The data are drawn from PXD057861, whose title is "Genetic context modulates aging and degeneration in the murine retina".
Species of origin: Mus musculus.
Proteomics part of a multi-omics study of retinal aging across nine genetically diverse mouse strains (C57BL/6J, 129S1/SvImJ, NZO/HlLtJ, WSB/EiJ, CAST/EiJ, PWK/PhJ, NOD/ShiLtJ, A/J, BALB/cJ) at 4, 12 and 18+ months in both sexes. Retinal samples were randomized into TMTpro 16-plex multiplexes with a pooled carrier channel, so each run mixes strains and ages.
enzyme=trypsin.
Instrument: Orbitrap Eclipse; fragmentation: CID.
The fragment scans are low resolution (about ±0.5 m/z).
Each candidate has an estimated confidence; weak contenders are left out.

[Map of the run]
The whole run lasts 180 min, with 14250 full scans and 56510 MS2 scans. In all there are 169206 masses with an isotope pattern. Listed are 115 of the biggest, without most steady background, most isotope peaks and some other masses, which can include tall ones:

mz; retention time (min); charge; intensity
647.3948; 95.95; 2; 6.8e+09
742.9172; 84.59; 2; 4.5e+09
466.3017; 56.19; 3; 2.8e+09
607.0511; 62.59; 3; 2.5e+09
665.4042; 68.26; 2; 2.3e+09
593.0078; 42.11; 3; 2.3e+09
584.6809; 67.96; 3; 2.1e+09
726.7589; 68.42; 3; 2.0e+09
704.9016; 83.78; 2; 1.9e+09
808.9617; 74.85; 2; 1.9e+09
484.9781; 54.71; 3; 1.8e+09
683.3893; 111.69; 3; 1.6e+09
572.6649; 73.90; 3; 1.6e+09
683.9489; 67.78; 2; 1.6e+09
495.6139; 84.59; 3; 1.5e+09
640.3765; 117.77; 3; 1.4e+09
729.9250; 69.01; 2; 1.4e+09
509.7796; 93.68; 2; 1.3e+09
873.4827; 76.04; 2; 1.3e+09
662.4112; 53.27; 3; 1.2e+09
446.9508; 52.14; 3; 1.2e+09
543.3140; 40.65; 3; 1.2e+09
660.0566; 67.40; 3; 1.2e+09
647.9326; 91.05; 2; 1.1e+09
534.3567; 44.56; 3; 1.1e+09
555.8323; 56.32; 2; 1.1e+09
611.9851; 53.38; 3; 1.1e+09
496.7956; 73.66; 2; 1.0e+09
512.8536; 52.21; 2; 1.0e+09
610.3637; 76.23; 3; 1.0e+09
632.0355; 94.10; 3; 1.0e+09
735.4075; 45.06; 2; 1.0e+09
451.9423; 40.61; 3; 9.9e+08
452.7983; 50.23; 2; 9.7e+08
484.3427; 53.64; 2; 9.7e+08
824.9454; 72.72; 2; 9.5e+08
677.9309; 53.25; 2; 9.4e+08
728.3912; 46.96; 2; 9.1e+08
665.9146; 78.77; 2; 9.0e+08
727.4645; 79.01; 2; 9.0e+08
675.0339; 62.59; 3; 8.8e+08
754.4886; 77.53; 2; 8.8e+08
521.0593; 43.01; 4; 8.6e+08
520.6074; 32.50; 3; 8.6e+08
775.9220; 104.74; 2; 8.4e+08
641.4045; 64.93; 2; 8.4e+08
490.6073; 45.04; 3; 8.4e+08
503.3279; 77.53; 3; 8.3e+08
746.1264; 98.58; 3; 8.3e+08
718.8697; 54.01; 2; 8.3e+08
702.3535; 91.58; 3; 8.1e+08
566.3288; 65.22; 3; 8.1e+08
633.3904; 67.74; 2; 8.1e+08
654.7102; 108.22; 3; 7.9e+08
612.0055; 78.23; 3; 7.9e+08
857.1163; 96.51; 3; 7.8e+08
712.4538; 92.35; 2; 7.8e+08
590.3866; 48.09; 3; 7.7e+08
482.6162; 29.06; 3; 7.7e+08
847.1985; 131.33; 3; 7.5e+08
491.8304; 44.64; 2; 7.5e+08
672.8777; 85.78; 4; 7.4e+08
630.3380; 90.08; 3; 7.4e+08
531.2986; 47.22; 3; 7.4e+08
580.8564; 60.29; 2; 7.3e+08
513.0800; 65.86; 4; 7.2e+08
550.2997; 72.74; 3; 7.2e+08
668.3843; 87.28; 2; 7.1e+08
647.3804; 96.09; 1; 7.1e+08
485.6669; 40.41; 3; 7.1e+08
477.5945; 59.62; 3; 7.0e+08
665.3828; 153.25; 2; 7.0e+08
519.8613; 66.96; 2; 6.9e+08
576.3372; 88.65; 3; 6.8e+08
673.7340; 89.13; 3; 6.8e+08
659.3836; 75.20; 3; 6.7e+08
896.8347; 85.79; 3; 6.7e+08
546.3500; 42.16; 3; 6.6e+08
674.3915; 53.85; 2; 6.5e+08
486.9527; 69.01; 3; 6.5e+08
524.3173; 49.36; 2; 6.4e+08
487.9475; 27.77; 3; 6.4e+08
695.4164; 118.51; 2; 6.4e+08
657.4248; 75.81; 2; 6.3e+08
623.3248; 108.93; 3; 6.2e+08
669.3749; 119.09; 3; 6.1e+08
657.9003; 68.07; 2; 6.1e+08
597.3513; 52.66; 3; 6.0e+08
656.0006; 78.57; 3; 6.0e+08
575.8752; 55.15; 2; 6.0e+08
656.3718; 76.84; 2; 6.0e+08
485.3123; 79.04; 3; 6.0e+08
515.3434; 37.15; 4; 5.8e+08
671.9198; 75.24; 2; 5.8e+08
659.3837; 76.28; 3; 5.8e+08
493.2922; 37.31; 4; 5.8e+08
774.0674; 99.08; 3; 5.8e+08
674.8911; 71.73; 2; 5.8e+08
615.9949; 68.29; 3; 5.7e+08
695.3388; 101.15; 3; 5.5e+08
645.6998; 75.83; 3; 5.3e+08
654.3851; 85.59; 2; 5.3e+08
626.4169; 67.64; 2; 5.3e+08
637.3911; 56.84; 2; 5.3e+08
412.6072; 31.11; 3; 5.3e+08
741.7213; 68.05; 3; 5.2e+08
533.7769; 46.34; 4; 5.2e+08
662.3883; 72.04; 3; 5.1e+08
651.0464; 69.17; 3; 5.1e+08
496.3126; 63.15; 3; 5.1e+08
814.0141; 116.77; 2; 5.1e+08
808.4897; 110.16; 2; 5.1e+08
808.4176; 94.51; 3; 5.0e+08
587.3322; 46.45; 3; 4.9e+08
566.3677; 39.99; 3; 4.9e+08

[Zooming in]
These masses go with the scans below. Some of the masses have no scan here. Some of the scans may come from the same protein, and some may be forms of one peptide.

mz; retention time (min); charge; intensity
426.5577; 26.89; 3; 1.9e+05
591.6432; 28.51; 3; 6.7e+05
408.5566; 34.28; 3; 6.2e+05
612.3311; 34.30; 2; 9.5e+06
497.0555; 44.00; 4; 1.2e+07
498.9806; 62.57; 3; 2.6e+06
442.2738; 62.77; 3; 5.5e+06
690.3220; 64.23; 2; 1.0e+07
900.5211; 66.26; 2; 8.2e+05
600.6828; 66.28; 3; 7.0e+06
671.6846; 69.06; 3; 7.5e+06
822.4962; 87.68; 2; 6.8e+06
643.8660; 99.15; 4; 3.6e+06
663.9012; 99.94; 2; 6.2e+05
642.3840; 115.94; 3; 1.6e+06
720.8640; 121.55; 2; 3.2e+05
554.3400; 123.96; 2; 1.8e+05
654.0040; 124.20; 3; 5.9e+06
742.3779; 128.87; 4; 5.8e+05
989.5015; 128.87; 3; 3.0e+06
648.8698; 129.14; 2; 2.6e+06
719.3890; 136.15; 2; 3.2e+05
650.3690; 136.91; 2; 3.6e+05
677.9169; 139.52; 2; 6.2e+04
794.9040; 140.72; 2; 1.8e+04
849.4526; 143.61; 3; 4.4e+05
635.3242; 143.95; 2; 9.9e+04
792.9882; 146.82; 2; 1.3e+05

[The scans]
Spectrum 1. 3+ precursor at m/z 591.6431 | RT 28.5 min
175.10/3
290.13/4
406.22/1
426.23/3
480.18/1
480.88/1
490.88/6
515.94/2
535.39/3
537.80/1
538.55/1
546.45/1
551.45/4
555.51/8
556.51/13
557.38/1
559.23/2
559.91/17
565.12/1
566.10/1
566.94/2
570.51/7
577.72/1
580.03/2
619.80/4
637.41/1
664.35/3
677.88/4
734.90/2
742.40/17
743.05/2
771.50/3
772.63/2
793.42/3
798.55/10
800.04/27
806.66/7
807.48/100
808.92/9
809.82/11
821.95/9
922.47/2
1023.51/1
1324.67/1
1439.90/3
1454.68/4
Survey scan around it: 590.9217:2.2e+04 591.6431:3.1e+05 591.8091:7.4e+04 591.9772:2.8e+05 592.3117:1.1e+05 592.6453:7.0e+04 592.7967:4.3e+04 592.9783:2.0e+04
Leading candidate: [TMTpro]-TEEEEK[TMTpro]EDR
P(correct): 99%
Identified fragments: y1 at 175.10, y2 at 290.13, b1 at 406.22, y4^2+ at 426.23, y5^2+ at 490.88, b2 at 535.39, y6^2+ at 555.51, y7^2+ at 619.80, b3 at 664.35, b6^2+ at 677.88, b7^2+ at 742.40, b4 at 793.42, b8^2+ at 800.04, b5 at 922.47

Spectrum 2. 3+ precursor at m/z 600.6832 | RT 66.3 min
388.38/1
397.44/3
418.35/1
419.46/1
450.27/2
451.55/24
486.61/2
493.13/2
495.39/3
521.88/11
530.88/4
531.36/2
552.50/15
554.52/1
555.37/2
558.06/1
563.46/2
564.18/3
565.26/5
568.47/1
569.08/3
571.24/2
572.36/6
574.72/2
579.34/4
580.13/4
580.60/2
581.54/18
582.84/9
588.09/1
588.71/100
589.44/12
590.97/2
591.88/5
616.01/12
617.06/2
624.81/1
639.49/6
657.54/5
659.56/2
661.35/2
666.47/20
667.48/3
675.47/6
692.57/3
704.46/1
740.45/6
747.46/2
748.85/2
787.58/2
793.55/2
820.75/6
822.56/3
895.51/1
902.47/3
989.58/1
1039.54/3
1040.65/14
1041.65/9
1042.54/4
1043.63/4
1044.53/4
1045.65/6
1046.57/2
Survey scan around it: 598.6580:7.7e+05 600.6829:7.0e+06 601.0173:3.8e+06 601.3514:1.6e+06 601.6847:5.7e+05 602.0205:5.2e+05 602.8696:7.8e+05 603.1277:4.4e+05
Leading candidate: [TMTpro]-LGLAQDSATSTK[TMTpro]
P(correct): 99%
Identified fragments: y1 at 451.55, b7^2+ at 495.39, b8-H2O^2+ at 521.88, b8^2+ at 530.88, y2 at 552.50, b9^2+ at 581.54, b3 at 588.71, b10-H2O^2+ at 616.01, y3 at 639.49, b11-H2O^2+ at 666.47, b11^2+ at 675.47, y4 at 740.45

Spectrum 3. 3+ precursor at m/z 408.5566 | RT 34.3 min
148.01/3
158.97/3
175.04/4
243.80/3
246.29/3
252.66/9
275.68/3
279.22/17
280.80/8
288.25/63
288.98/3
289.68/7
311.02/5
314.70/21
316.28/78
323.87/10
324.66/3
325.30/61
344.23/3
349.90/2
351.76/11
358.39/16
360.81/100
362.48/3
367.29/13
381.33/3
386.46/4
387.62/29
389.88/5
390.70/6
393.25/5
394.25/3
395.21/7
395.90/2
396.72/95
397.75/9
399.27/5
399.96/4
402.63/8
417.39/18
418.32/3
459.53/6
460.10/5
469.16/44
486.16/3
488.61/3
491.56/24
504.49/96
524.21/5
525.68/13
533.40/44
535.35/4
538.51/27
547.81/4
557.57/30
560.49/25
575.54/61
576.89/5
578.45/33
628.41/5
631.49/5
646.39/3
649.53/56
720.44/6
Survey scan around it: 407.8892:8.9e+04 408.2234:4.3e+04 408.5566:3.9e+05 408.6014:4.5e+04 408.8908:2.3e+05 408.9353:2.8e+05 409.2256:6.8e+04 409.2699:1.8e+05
Leading candidate: [TMTpro]-GESAASEIR
P(correct): 99%
Identified fragments: y4^2+ at 252.66, y5^2+ or y2 at 288.25, b4-H2O^2+ at 316.28, y6^2+ at 323.87, b4^2+ at 325.30, b5-H2O^2+ at 351.76, y7-H2O^2+ at 358.39, b5^2+ at 360.81, b1 at 362.48, y7^2+ at 367.29, y3 at 417.39, y3 13C at 418.32, b7^2+ at 469.16, b2 at 491.56, y4 at 504.49, b8^2+ at 525.68, b3-H2O at 560.49, y5 at 575.54, b3 at 578.45, b4-H2O at 631.49, b4 at 649.53

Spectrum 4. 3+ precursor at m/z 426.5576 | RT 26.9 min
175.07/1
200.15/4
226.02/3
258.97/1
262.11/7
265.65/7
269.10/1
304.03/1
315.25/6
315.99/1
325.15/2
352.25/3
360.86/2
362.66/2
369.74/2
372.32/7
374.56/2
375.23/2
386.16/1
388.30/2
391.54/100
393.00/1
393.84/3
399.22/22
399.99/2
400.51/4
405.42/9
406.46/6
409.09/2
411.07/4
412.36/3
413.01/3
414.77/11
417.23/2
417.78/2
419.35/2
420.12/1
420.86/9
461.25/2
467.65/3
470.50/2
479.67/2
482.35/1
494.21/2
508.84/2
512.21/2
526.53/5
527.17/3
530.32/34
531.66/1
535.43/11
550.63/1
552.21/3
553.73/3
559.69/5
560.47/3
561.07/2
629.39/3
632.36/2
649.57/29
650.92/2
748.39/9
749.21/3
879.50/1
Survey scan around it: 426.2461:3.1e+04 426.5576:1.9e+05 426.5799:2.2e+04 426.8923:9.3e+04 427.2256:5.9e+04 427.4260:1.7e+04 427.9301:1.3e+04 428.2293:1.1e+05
Leading candidate: [TMTpro]-TENVMHSR
P(correct): 99%
Identified fragments: y2 at 262.11, y4^2+ at 265.65, y5^2+ at 315.25, y6^2+ at 372.32, y3 at 399.22, precursor-H2O^3+ at 420.86, y4 at 530.32, b2 at 535.43, y5 at 629.39, b3 at 649.57, b4 at 748.39, b4 13C at 749.21

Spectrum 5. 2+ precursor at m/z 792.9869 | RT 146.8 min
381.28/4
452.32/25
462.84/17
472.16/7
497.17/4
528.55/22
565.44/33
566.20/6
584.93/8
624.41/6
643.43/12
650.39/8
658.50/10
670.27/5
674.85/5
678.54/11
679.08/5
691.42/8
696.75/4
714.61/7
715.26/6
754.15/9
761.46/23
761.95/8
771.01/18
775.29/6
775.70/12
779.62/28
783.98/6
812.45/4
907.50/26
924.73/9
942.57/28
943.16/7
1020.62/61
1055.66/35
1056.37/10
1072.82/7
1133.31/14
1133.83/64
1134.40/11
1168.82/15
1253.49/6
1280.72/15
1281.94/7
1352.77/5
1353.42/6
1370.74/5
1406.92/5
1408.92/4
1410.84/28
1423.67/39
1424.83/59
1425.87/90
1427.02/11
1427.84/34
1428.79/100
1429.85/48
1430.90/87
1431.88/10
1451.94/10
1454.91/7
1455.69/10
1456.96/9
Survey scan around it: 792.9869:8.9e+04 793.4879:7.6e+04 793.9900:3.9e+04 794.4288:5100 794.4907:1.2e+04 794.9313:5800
Leading candidate: [TMTpro]-FLLTYLLLER
P(correct): 99%
Identified fragments: b1 at 452.32, b2 at 565.44, y5 at 643.43, a3 at 650.39, b3 at 678.54, b4-H2O at 761.46, b4 at 779.62, precursor-H2O^2+ at 783.98, y7 at 907.50, b5 at 942.57, y8 at 1020.62, b6 at 1055.66, y9 at 1133.83, b7 at 1168.82, b9 at 1410.84

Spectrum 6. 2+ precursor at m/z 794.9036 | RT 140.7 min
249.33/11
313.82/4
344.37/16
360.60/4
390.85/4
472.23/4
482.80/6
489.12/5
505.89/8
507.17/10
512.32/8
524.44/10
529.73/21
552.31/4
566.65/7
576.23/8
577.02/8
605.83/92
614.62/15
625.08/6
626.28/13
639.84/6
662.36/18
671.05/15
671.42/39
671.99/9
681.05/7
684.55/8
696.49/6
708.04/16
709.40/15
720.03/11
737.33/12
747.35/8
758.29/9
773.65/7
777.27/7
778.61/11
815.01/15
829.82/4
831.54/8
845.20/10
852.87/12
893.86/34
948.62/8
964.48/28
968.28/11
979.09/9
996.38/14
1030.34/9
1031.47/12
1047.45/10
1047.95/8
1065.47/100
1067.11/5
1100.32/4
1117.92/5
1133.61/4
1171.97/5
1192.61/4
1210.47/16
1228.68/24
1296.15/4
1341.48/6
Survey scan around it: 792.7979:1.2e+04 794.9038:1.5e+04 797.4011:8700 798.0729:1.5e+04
Leading candidate: [TMTpro]-IASWMATYLND
P(correct): 99%
Identified fragments: y4-NH3 at 507.17, y4 at 524.44, b3 at 576.23, y6 at 696.49, b6 at 964.48, y8-NH3 at 996.38, b7-H2O at 1047.45, b7 at 1065.47, y9 at 1100.32, b8 at 1228.68

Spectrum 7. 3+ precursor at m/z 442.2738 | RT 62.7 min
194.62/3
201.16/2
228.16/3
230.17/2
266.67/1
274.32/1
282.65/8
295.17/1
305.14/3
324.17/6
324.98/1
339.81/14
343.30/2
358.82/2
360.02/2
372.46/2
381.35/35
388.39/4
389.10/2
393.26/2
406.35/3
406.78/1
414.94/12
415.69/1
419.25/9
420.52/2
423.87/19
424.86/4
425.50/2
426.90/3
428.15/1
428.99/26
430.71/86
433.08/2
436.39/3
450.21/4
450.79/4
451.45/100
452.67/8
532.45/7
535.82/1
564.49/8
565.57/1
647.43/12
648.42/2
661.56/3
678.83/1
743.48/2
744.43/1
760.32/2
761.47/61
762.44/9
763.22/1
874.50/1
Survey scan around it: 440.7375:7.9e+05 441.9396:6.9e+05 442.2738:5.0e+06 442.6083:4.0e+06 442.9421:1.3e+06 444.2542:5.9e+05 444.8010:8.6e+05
Leading candidate: [TMTpro]-NLGDGLK[TMTpro]
P(correct): 80%
Other candidates: [TMTpro]-NLDGGLK[TMTpro] [5%]
These differ by one swap of neighbours.
Identified fragments (top candidate): b5-H2O^2+ at 372.46, b5^2+ at 381.35, y5-H2O^2+ at 388.39, b1 at 419.25, b6-H2O^2+ at 428.99, precursor-H2O^3+ at 436.39, y1 at 451.45, b2 at 532.45, y2 at 564.49, y2 13C at 565.57, b5-H2O at 743.48, b5 at 761.47, b5 13C at 762.44

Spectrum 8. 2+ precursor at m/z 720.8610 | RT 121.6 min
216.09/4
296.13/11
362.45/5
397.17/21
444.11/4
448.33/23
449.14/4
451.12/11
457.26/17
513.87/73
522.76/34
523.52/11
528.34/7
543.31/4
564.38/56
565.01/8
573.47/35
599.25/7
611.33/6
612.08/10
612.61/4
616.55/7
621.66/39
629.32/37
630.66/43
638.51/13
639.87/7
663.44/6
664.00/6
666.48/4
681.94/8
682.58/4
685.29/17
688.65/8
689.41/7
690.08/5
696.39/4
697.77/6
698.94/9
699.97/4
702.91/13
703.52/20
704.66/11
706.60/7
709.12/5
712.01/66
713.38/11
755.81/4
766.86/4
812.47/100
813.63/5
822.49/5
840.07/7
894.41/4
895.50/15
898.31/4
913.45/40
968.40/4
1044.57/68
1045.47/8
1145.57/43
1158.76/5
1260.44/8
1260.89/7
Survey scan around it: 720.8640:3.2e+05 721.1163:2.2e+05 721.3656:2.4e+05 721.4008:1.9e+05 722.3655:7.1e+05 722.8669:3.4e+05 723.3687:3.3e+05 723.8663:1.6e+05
Leading candidate: [TMTpro]-GFGFVTMTNY
P(correct): 99%
Identified fragments: y2 at 296.13, y3 at 397.17, y4 at 528.34, y5-H2O at 611.33, y5 at 629.32, a4 at 685.29, b4-NH3 at 696.39, precursor-H2O^2+ at 712.01, b4 at 713.38, b5 at 812.47, b5 13C at 813.63, b6-H2O at 895.50, b6 at 913.45, b7 at 1044.57, b7 13C at 1045.47, b8 at 1145.57

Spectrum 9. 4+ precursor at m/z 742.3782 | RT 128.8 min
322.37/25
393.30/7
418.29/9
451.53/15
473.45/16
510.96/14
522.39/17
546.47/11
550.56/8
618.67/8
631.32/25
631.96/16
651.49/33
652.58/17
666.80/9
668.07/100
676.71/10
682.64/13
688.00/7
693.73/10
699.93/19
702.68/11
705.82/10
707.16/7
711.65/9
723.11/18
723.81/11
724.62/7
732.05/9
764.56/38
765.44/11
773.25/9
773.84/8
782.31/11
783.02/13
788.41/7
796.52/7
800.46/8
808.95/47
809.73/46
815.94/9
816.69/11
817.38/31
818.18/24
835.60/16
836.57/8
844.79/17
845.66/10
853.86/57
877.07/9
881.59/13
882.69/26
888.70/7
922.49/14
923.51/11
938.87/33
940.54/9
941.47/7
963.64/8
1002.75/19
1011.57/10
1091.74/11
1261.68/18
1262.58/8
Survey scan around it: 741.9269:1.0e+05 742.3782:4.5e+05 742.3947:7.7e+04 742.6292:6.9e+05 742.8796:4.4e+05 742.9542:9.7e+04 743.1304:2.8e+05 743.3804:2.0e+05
Leading candidate: [TMTpro]-LSLESEGANEGATAAPELSALEEAFR
P(correct): 99%
Identified fragments: y2 at 322.37, y3 at 393.30, y4 at 522.39, b3 at 618.67, y5 at 651.49, y5 13C at 652.58, b10^2+ at 668.07, y13^2+ at 702.68, y6 at 764.56, y6 13C at 765.44, y15^2+ at 788.41, b14-H2O^2+ at 808.95, y16^2+ at 817.38, y7 at 835.60, y7 13C at 836.57, b15-H2O^2+ at 844.79, b15^2+ at 853.86, y17^2+ at 881.59, y8 at 922.49, y8 13C at 923.51, y18^2+ at 938.87, b6 at 963.64, y20^2+ or b7-H2O at 1002.75, b8 at 1091.74, y11 at 1261.68, y11 13C at 1262.58

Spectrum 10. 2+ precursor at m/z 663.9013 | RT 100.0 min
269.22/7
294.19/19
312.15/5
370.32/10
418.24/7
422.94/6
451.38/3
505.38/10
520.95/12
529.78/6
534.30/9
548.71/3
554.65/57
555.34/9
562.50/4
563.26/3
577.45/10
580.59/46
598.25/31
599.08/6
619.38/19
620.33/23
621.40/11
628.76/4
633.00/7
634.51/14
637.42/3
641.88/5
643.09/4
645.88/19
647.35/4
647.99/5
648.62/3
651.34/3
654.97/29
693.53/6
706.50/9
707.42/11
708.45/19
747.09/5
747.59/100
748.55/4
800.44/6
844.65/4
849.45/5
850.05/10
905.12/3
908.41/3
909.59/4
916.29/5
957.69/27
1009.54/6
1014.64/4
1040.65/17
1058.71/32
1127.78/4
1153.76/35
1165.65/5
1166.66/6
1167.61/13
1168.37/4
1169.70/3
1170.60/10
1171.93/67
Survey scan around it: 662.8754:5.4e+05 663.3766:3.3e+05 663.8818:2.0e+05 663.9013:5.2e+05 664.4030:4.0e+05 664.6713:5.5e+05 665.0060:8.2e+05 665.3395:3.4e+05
Leading candidate: [TMTpro]-LSEIPLTLH
P(correct): 99%
Identified fragments: y2 at 269.22, y3 at 370.32, b2 at 505.38, y5-H2O at 562.50, y5 at 580.59, b3 at 634.51, precursor-H2O^2+ at 654.97, y6 at 693.53, b4 at 747.59, b4 13C at 748.55, b5 at 844.65, y8 at 909.59, b6 at 957.69, b7-H2O at 1040.65, b7 at 1058.71, b8-H2O at 1153.76, b8 at 1171.93

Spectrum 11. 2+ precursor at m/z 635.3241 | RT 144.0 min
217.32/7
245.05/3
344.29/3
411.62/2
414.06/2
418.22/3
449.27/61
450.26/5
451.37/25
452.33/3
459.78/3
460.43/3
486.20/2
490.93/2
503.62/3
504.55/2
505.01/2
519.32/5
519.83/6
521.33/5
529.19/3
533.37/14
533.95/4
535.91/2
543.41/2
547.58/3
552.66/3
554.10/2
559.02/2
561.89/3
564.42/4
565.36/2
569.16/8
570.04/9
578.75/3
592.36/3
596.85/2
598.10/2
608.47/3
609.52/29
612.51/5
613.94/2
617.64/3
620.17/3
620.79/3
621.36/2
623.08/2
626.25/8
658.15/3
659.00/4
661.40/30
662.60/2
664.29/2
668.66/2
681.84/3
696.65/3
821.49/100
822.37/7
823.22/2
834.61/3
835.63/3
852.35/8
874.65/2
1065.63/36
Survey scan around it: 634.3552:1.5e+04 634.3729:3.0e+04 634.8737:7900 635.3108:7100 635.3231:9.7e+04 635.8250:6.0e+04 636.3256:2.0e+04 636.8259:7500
Leading candidate: [TMTpro]-IGWC[Carbamidomethyl]PFW
P(correct): 90%
Identified fragments: y3 at 449.27, y3 13C at 450.26, y4 at 609.52, b3 at 661.40, b4 at 821.49, b4 13C at 822.37, y6 at 852.35, b6 at 1065.63

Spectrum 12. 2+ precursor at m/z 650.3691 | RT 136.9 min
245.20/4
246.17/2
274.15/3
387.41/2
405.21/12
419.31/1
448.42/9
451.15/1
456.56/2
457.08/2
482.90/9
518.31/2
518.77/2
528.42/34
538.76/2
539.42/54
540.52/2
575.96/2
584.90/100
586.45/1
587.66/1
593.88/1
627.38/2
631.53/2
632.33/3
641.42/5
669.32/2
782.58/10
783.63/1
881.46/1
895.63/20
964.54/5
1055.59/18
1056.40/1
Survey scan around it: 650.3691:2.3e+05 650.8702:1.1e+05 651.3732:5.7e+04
Leading candidate: [TMTpro]-NSYLLC[Carbamidomethyl]LL
P(correct): 99%
Identified fragments: y2 at 245.20, y3 at 405.21, y4 at 518.31, b3 at 669.32, b4 at 782.58, b4 13C at 783.63, b5 at 895.63, b6 at 1055.59, b6 13C at 1056.40

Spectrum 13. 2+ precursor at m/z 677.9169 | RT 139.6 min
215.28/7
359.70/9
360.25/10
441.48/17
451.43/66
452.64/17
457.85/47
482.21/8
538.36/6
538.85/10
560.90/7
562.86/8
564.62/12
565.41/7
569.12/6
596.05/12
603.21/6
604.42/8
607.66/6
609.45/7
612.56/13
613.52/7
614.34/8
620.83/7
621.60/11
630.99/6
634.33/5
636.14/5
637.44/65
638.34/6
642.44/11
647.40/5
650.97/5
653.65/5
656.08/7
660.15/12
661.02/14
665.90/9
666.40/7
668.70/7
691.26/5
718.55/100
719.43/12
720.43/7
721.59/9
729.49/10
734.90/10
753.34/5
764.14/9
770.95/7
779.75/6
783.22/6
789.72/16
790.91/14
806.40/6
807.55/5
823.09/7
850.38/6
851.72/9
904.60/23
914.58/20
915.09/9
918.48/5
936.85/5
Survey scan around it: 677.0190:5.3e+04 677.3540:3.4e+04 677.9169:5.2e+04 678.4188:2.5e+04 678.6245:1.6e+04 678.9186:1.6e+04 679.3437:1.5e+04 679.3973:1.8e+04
Leading candidate: no confident match

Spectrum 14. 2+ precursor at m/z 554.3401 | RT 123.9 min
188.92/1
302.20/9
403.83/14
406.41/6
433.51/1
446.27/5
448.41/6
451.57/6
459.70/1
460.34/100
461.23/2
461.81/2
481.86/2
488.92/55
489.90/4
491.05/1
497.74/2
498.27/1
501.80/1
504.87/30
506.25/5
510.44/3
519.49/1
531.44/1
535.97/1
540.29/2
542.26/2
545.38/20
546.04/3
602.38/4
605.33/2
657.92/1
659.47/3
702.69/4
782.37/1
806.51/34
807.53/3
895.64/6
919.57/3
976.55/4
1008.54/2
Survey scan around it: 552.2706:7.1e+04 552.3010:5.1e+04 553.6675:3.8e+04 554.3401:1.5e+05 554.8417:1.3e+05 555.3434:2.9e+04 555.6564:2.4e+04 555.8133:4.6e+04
Leading candidate: [TMTpro]-TPVGFIGL
P(correct): 99%
Identified fragments: y3 at 302.20, b1 at 406.41, y5 at 506.25, precursor-H2O^2+ at 545.38, b3 at 602.38, y6 at 605.33, b4 at 659.47, b5 at 806.51, b5 13C at 807.53, b6 at 919.57, b7 at 976.55

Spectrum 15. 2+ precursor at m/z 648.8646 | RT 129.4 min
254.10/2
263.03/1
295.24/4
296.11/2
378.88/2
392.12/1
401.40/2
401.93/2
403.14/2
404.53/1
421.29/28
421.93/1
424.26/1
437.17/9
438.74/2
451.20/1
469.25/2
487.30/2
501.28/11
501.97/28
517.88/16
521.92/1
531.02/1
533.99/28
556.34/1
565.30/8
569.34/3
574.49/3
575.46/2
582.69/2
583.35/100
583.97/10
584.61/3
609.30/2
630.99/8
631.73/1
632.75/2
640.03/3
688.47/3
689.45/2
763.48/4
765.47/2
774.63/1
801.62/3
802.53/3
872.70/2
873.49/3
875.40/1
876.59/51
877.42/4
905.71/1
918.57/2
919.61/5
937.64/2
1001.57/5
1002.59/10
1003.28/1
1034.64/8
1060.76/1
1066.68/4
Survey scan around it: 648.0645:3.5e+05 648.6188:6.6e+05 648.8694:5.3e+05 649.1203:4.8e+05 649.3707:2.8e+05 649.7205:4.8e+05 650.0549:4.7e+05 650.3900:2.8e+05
Leading candidate: [TMTpro]-IITMLPSSM
P(correct): 98%
Identified fragments: y4-H2O at 403.14, y4 at 421.29, y5 at 533.99, precursor-H2O^2+ at 640.03, b4 at 763.48, b5 at 876.59, b5 13C at 877.42

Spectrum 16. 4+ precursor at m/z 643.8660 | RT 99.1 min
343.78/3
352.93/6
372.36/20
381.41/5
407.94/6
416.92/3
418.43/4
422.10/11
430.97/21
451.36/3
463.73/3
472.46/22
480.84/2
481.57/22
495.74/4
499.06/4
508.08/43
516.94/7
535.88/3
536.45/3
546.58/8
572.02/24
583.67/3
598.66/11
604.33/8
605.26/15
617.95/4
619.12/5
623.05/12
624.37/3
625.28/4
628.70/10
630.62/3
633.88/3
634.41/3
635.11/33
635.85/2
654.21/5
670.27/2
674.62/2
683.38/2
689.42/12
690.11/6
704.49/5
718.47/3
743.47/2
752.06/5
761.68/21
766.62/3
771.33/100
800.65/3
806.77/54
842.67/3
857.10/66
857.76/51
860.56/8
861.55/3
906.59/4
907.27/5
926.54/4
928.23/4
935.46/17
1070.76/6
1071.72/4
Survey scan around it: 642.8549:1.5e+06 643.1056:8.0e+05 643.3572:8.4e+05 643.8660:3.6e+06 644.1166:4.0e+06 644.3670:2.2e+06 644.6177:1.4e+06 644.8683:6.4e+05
Leading candidate: [TMTpro]-LQGTGVTAYAVHPGVVLSEITR
P(correct): 99%
Identified fragments: y3-NH3 at 372.36, b1 at 418.43, b6^2+ or y12-NH3^3+ at 430.97, b7^2+ at 481.57, b2 at 546.58, y16^3+ at 572.02, b9^2+ at 598.66, y5 at 605.26, y12^2+ at 654.21, y13^2+ at 689.42, b4 at 704.49, y6 at 718.47, b12^2+ at 752.06, b5 at 761.68, y14^2+ at 771.33, y15^2+ at 806.77, y16^2+ at 857.10, b6 at 860.56, b6 13C at 861.55, y17^2+ at 906.59, b16^2+ at 928.23, y18^2+ at 935.46, y10 at 1070.76, y10 13C at 1071.72

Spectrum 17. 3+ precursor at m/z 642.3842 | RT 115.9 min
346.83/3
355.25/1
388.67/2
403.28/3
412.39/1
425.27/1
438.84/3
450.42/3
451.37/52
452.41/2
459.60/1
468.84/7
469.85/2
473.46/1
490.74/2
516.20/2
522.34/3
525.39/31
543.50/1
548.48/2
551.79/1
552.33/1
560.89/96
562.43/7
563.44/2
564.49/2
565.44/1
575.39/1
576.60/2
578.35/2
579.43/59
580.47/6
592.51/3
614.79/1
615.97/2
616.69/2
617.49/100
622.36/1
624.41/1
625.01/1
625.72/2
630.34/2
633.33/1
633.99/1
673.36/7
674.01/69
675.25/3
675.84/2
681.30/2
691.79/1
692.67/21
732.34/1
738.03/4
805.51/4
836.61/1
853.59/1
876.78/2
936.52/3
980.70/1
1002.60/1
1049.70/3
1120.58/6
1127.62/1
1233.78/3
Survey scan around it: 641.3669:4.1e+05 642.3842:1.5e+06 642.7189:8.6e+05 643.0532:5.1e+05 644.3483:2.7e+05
Leading candidate: [TMTpro]-TEQC[Carbamidomethyl]LLALLQK[TMTpro]
P(correct): 99%
Identified fragments: y3^2+ at 346.83, y4^2+ at 403.28, y5^2+ at 438.84, y1 at 451.37, y1 13C at 452.41, b5^2+ at 468.84, b6^2+ at 525.39, b7^2+ at 560.89, y2-NH3 at 562.43, y2-NH3 13C at 563.44, y2 at 579.43, y2 13C at 580.47, b8^2+ at 617.49, b9^2+ at 674.01, y3 at 692.67, b10^2+ at 738.03, b5 at 936.52, b6 at 1049.70, b7 at 1120.58, b8 at 1233.78

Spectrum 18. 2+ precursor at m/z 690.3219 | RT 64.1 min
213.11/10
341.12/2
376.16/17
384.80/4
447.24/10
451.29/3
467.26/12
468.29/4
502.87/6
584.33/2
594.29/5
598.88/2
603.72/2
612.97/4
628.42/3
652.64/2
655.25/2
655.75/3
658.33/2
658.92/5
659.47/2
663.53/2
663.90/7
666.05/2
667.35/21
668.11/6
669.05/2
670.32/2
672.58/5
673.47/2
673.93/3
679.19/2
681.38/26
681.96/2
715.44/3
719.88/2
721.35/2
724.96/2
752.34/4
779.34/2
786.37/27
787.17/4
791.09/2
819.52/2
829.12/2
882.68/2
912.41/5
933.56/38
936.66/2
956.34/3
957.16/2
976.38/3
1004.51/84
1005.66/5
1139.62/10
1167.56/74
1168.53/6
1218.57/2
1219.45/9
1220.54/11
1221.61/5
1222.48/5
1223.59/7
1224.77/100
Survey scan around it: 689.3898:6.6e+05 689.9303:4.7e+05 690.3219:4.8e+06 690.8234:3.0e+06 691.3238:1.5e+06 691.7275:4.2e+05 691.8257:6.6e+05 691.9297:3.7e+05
Leading candidate: [TMTpro]-YC[Carbamidomethyl]SAFAYGH
P(correct): 99%
Identified fragments: y2 at 213.11, y3 at 376.16, y4 at 447.24, b1 at 468.29, y5 at 594.29, b2 at 628.42, precursor-H2O^2+ at 681.38, b3 at 715.44, y7 at 752.34, b4 at 786.37, y8 at 912.41, b5 at 933.56, b6 at 1004.51, b6 13C at 1005.66, a7 at 1139.62, b7 at 1167.56, b7 13C at 1168.53, b8 at 1224.77

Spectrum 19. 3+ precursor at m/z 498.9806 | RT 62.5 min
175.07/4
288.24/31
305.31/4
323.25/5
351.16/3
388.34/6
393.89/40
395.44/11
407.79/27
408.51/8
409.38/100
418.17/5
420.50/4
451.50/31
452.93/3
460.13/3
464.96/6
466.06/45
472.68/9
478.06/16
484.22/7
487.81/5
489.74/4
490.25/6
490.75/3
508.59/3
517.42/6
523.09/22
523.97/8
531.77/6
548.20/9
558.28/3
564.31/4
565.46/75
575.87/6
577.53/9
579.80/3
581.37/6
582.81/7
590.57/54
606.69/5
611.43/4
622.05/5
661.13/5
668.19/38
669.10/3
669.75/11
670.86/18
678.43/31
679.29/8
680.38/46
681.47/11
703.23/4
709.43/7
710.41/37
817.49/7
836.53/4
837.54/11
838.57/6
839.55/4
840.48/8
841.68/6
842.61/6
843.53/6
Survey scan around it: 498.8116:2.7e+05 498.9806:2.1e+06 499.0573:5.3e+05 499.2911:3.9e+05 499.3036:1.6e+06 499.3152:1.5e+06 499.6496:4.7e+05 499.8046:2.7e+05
Leading candidate: [TMTpro]-LVYHLNK[TMTpro]
P(correct): 99%
Identified fragments: y4^2+ at 408.51, b4^2+ at 409.38, y1 at 451.50, b5^2+ at 466.06, b2 at 517.42, b6^2+ at 523.09, y2 at 565.46, y3 at 678.43, y3 13C at 679.29, b3 at 680.38, b3 13C at 681.47, b4 at 817.49

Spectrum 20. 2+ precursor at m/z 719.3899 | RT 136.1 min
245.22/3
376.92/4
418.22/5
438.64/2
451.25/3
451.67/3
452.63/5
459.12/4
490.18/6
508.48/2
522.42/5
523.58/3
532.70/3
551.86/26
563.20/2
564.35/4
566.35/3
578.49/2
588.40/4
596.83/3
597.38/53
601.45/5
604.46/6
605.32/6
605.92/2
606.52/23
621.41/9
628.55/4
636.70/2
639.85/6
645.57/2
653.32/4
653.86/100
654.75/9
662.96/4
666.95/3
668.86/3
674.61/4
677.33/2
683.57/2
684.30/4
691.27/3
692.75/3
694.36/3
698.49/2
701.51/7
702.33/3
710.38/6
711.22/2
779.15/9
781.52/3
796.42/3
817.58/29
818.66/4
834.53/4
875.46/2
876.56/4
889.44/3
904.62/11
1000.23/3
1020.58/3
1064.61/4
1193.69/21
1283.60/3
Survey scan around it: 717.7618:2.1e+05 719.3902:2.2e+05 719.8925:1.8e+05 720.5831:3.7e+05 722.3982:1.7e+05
Leading candidate: [TMTpro]-LWNVSC[Carbamidomethyl]ELL
P(correct): 99%
Identified fragments: y2 at 245.22, b2 at 604.46, y5 at 621.41, b3-NH3 at 701.51, b4 at 817.58, b4 13C at 818.66, y7 at 834.53, a5 at 876.56, b5 at 904.62, y8 at 1020.58, b6 at 1064.61, b7 at 1193.69

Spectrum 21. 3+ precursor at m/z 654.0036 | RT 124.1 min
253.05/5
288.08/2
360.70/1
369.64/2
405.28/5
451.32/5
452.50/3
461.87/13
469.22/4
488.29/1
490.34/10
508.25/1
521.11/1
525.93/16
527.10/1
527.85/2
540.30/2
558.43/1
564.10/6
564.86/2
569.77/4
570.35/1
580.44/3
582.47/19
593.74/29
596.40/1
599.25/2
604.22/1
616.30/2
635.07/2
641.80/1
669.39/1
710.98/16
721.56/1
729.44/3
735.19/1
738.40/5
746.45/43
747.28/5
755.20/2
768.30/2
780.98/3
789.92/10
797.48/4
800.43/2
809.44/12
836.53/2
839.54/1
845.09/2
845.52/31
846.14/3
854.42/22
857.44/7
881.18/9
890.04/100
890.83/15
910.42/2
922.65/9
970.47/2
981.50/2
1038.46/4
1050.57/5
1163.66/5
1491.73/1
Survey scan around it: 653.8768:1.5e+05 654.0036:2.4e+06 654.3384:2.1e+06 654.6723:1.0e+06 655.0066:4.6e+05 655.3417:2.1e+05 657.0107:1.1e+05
Leading candidate: [TMTpro]-FQSAAIGALQEASEAY
P(correct): 90%
Identified fragments: y2 at 253.05, b5^2+ at 405.28, y4-H2O at 451.32, b6^2+ at 461.87, y4 at 469.22, b7^2+ at 490.34, b8^2+ at 525.93, b2 at 580.44, b9^2+ at 582.47, b11^2+ at 710.98, b4 at 738.40, b12^2+ at 746.45, b13-H2O^2+ at 780.98, b13^2+ at 789.92, y7 at 797.48, b5 at 809.44, b14-H2O^2+ at 845.52, b14^2+ at 854.42, b15-H2O^2+ at 881.18, b15^2+ at 890.04, y8 at 910.42, b6 at 922.65, y10 at 1038.46, b8 at 1050.57, b9 at 1163.66

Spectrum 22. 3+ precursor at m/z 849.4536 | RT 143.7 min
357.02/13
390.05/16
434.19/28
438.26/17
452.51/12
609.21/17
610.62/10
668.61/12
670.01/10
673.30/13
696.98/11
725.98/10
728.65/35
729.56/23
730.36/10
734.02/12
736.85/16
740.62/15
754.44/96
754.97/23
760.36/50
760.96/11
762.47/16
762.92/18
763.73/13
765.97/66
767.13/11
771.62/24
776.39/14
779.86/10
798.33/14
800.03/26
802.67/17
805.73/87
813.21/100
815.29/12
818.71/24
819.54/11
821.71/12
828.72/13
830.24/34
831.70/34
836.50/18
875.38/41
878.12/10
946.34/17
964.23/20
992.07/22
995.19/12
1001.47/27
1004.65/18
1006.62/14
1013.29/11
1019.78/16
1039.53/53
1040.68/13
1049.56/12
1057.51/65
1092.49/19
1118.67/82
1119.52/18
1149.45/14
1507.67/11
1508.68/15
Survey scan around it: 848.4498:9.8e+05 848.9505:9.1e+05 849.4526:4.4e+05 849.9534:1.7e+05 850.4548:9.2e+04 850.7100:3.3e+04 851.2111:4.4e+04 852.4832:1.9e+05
Leading candidate: [TMTpro]-FGPGVIENPEYPNPALLSLTGG
P(correct): 90%
Identified fragments: y5 at 434.19, b11^2+ at 754.44, b5 at 762.47, y9 at 828.72, b6 at 875.38, b7 at 1004.65, y11 at 1039.53, y11 13C at 1040.68, b17^2+ at 1057.51, b8 at 1118.67, b8 13C at 1119.52, b11 at 1507.67

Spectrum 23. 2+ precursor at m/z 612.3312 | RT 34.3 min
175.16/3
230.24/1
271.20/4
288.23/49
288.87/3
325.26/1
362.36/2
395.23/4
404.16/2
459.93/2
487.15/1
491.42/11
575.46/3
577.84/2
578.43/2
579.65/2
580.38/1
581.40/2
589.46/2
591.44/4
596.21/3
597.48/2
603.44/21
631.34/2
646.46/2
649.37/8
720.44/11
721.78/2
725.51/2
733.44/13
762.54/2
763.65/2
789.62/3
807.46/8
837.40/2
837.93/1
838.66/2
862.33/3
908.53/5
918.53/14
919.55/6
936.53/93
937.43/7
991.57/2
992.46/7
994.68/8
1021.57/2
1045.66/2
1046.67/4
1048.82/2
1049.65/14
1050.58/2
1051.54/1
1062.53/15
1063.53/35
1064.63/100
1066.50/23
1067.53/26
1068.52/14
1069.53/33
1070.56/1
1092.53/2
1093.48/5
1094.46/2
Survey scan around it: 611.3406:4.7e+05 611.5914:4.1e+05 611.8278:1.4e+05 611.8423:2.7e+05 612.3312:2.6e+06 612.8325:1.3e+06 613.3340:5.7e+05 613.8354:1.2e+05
Same neutral mass as scan 3, in a different charge state and at about the same time. Recurring here: scan 3's b1, b2, b4 and y5.
Leading candidate: [TMTpro]-GESAASEIR
P(correct): 99%
Identified fragments: y1 at 175.16, y2-NH3 at 271.20, y2 at 288.23, b1 at 362.36, b2 at 491.42, y5 at 575.46, precursor-H2O^2+ at 603.44, y6 at 646.46, b4 at 649.37, b5 at 720.44, y7 at 733.44, b6 at 807.46, y8 at 862.33, a7 at 908.53, b7-H2O at 918.53, b7-H2O 13C at 919.55, b7 at 936.53, b7 13C at 937.43, b8 at 1049.65, b8 13C at 1050.58

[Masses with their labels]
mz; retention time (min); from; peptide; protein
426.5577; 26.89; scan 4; [TMTpro]-TENVMHSR; Gprin1
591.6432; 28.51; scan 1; [TMTpro]-TEEEEK[TMTpro]EDR; Ddx19a
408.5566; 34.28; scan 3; [TMTpro]-GESAASEIR; Rdh12
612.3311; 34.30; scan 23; [TMTpro]-GESAASEIR; Rdh12
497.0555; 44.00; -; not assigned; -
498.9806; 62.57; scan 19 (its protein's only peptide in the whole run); [TMTpro]-LVYHLNK[TMTpro]; Mab21l1 (rests on one peptide)
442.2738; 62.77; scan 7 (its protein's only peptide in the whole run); [TMTpro]-NLGDGLK[TMTpro] (uncertain); Ccdc66, if the peptide is right (rests on one peptide)
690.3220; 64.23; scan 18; [TMTpro]-YC[Carbamidomethyl]SAFAYGH; Rdh12
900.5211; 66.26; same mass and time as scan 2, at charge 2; [TMTpro]-LGLAQDSATSTK[TMTpro]; Hibadh
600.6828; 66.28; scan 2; [TMTpro]-LGLAQDSATSTK[TMTpro]; Hibadh
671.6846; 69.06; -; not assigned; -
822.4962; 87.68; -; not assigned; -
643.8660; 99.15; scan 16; [TMTpro]-LQGTGVTAYAVHPGVVLSEITR; Rdh12
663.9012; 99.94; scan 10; [TMTpro]-LSEIPLTLH; Baz1b
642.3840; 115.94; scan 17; [TMTpro]-TEQC[Carbamidomethyl]LLALLQK[TMTpro]; Baz1b
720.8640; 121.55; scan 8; [TMTpro]-GFGFVTMTNY; Elavl1 (or a close relative)
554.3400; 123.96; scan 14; [TMTpro]-TPVGFIGL; Hibadh
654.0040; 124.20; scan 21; [TMTpro]-FQSAAIGALQEASEAY; H3-3a (or a close relative)
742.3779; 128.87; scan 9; [TMTpro]-LSLESEGANEGATAAPELSALEEAFR; Tppp
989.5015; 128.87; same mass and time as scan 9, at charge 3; [TMTpro]-LSLESEGANEGATAAPELSALEEAFR; Tppp
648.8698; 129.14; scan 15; [TMTpro]-IITMLPSSM; Hibadh
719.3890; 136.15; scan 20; [TMTpro]-LWNVSC[Carbamidomethyl]ELL; Rdh12
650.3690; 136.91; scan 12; [TMTpro]-NSYLLC[Carbamidomethyl]LL; Rdh12
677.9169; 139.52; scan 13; not assigned; -
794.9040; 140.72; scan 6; [TMTpro]-IASWMATYLND; Bcl2l1
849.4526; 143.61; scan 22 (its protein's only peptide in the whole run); [TMTpro]-FGPGVIENPEYPNPALLSLTGG; Fkrp (rests on one peptide)
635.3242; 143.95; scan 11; [TMTpro]-IGWC[Carbamidomethyl]PFW; Mtor
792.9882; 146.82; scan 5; [TMTpro]-FLLTYLLLER; Rdh12

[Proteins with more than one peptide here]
- Scans 2, 14 and 15: 3 peptides of 3-hydroxyisobutyrate dehydrogenase, mitochondrial (Hibadh, Q99L13). These scans cover residues 39-46, 98-106 and 285-296 of its 335 residues.
- Scans 3, 5, 12, 16, 18, 20 and 23: 6 peptides of Retinol dehydrogenase 12 (Rdh12, Q8BYK4). These scans cover residues 76-84, 152-161, 194-202, 218-247 and 303-311 of its 316 residues.
- Scans 10 and 17: 2 peptides of Tyrosine-protein kinase BAZ1B (Baz1b, Q9Z277). These scans cover residues 679-687 and 1428-1438 of its 1479 residues.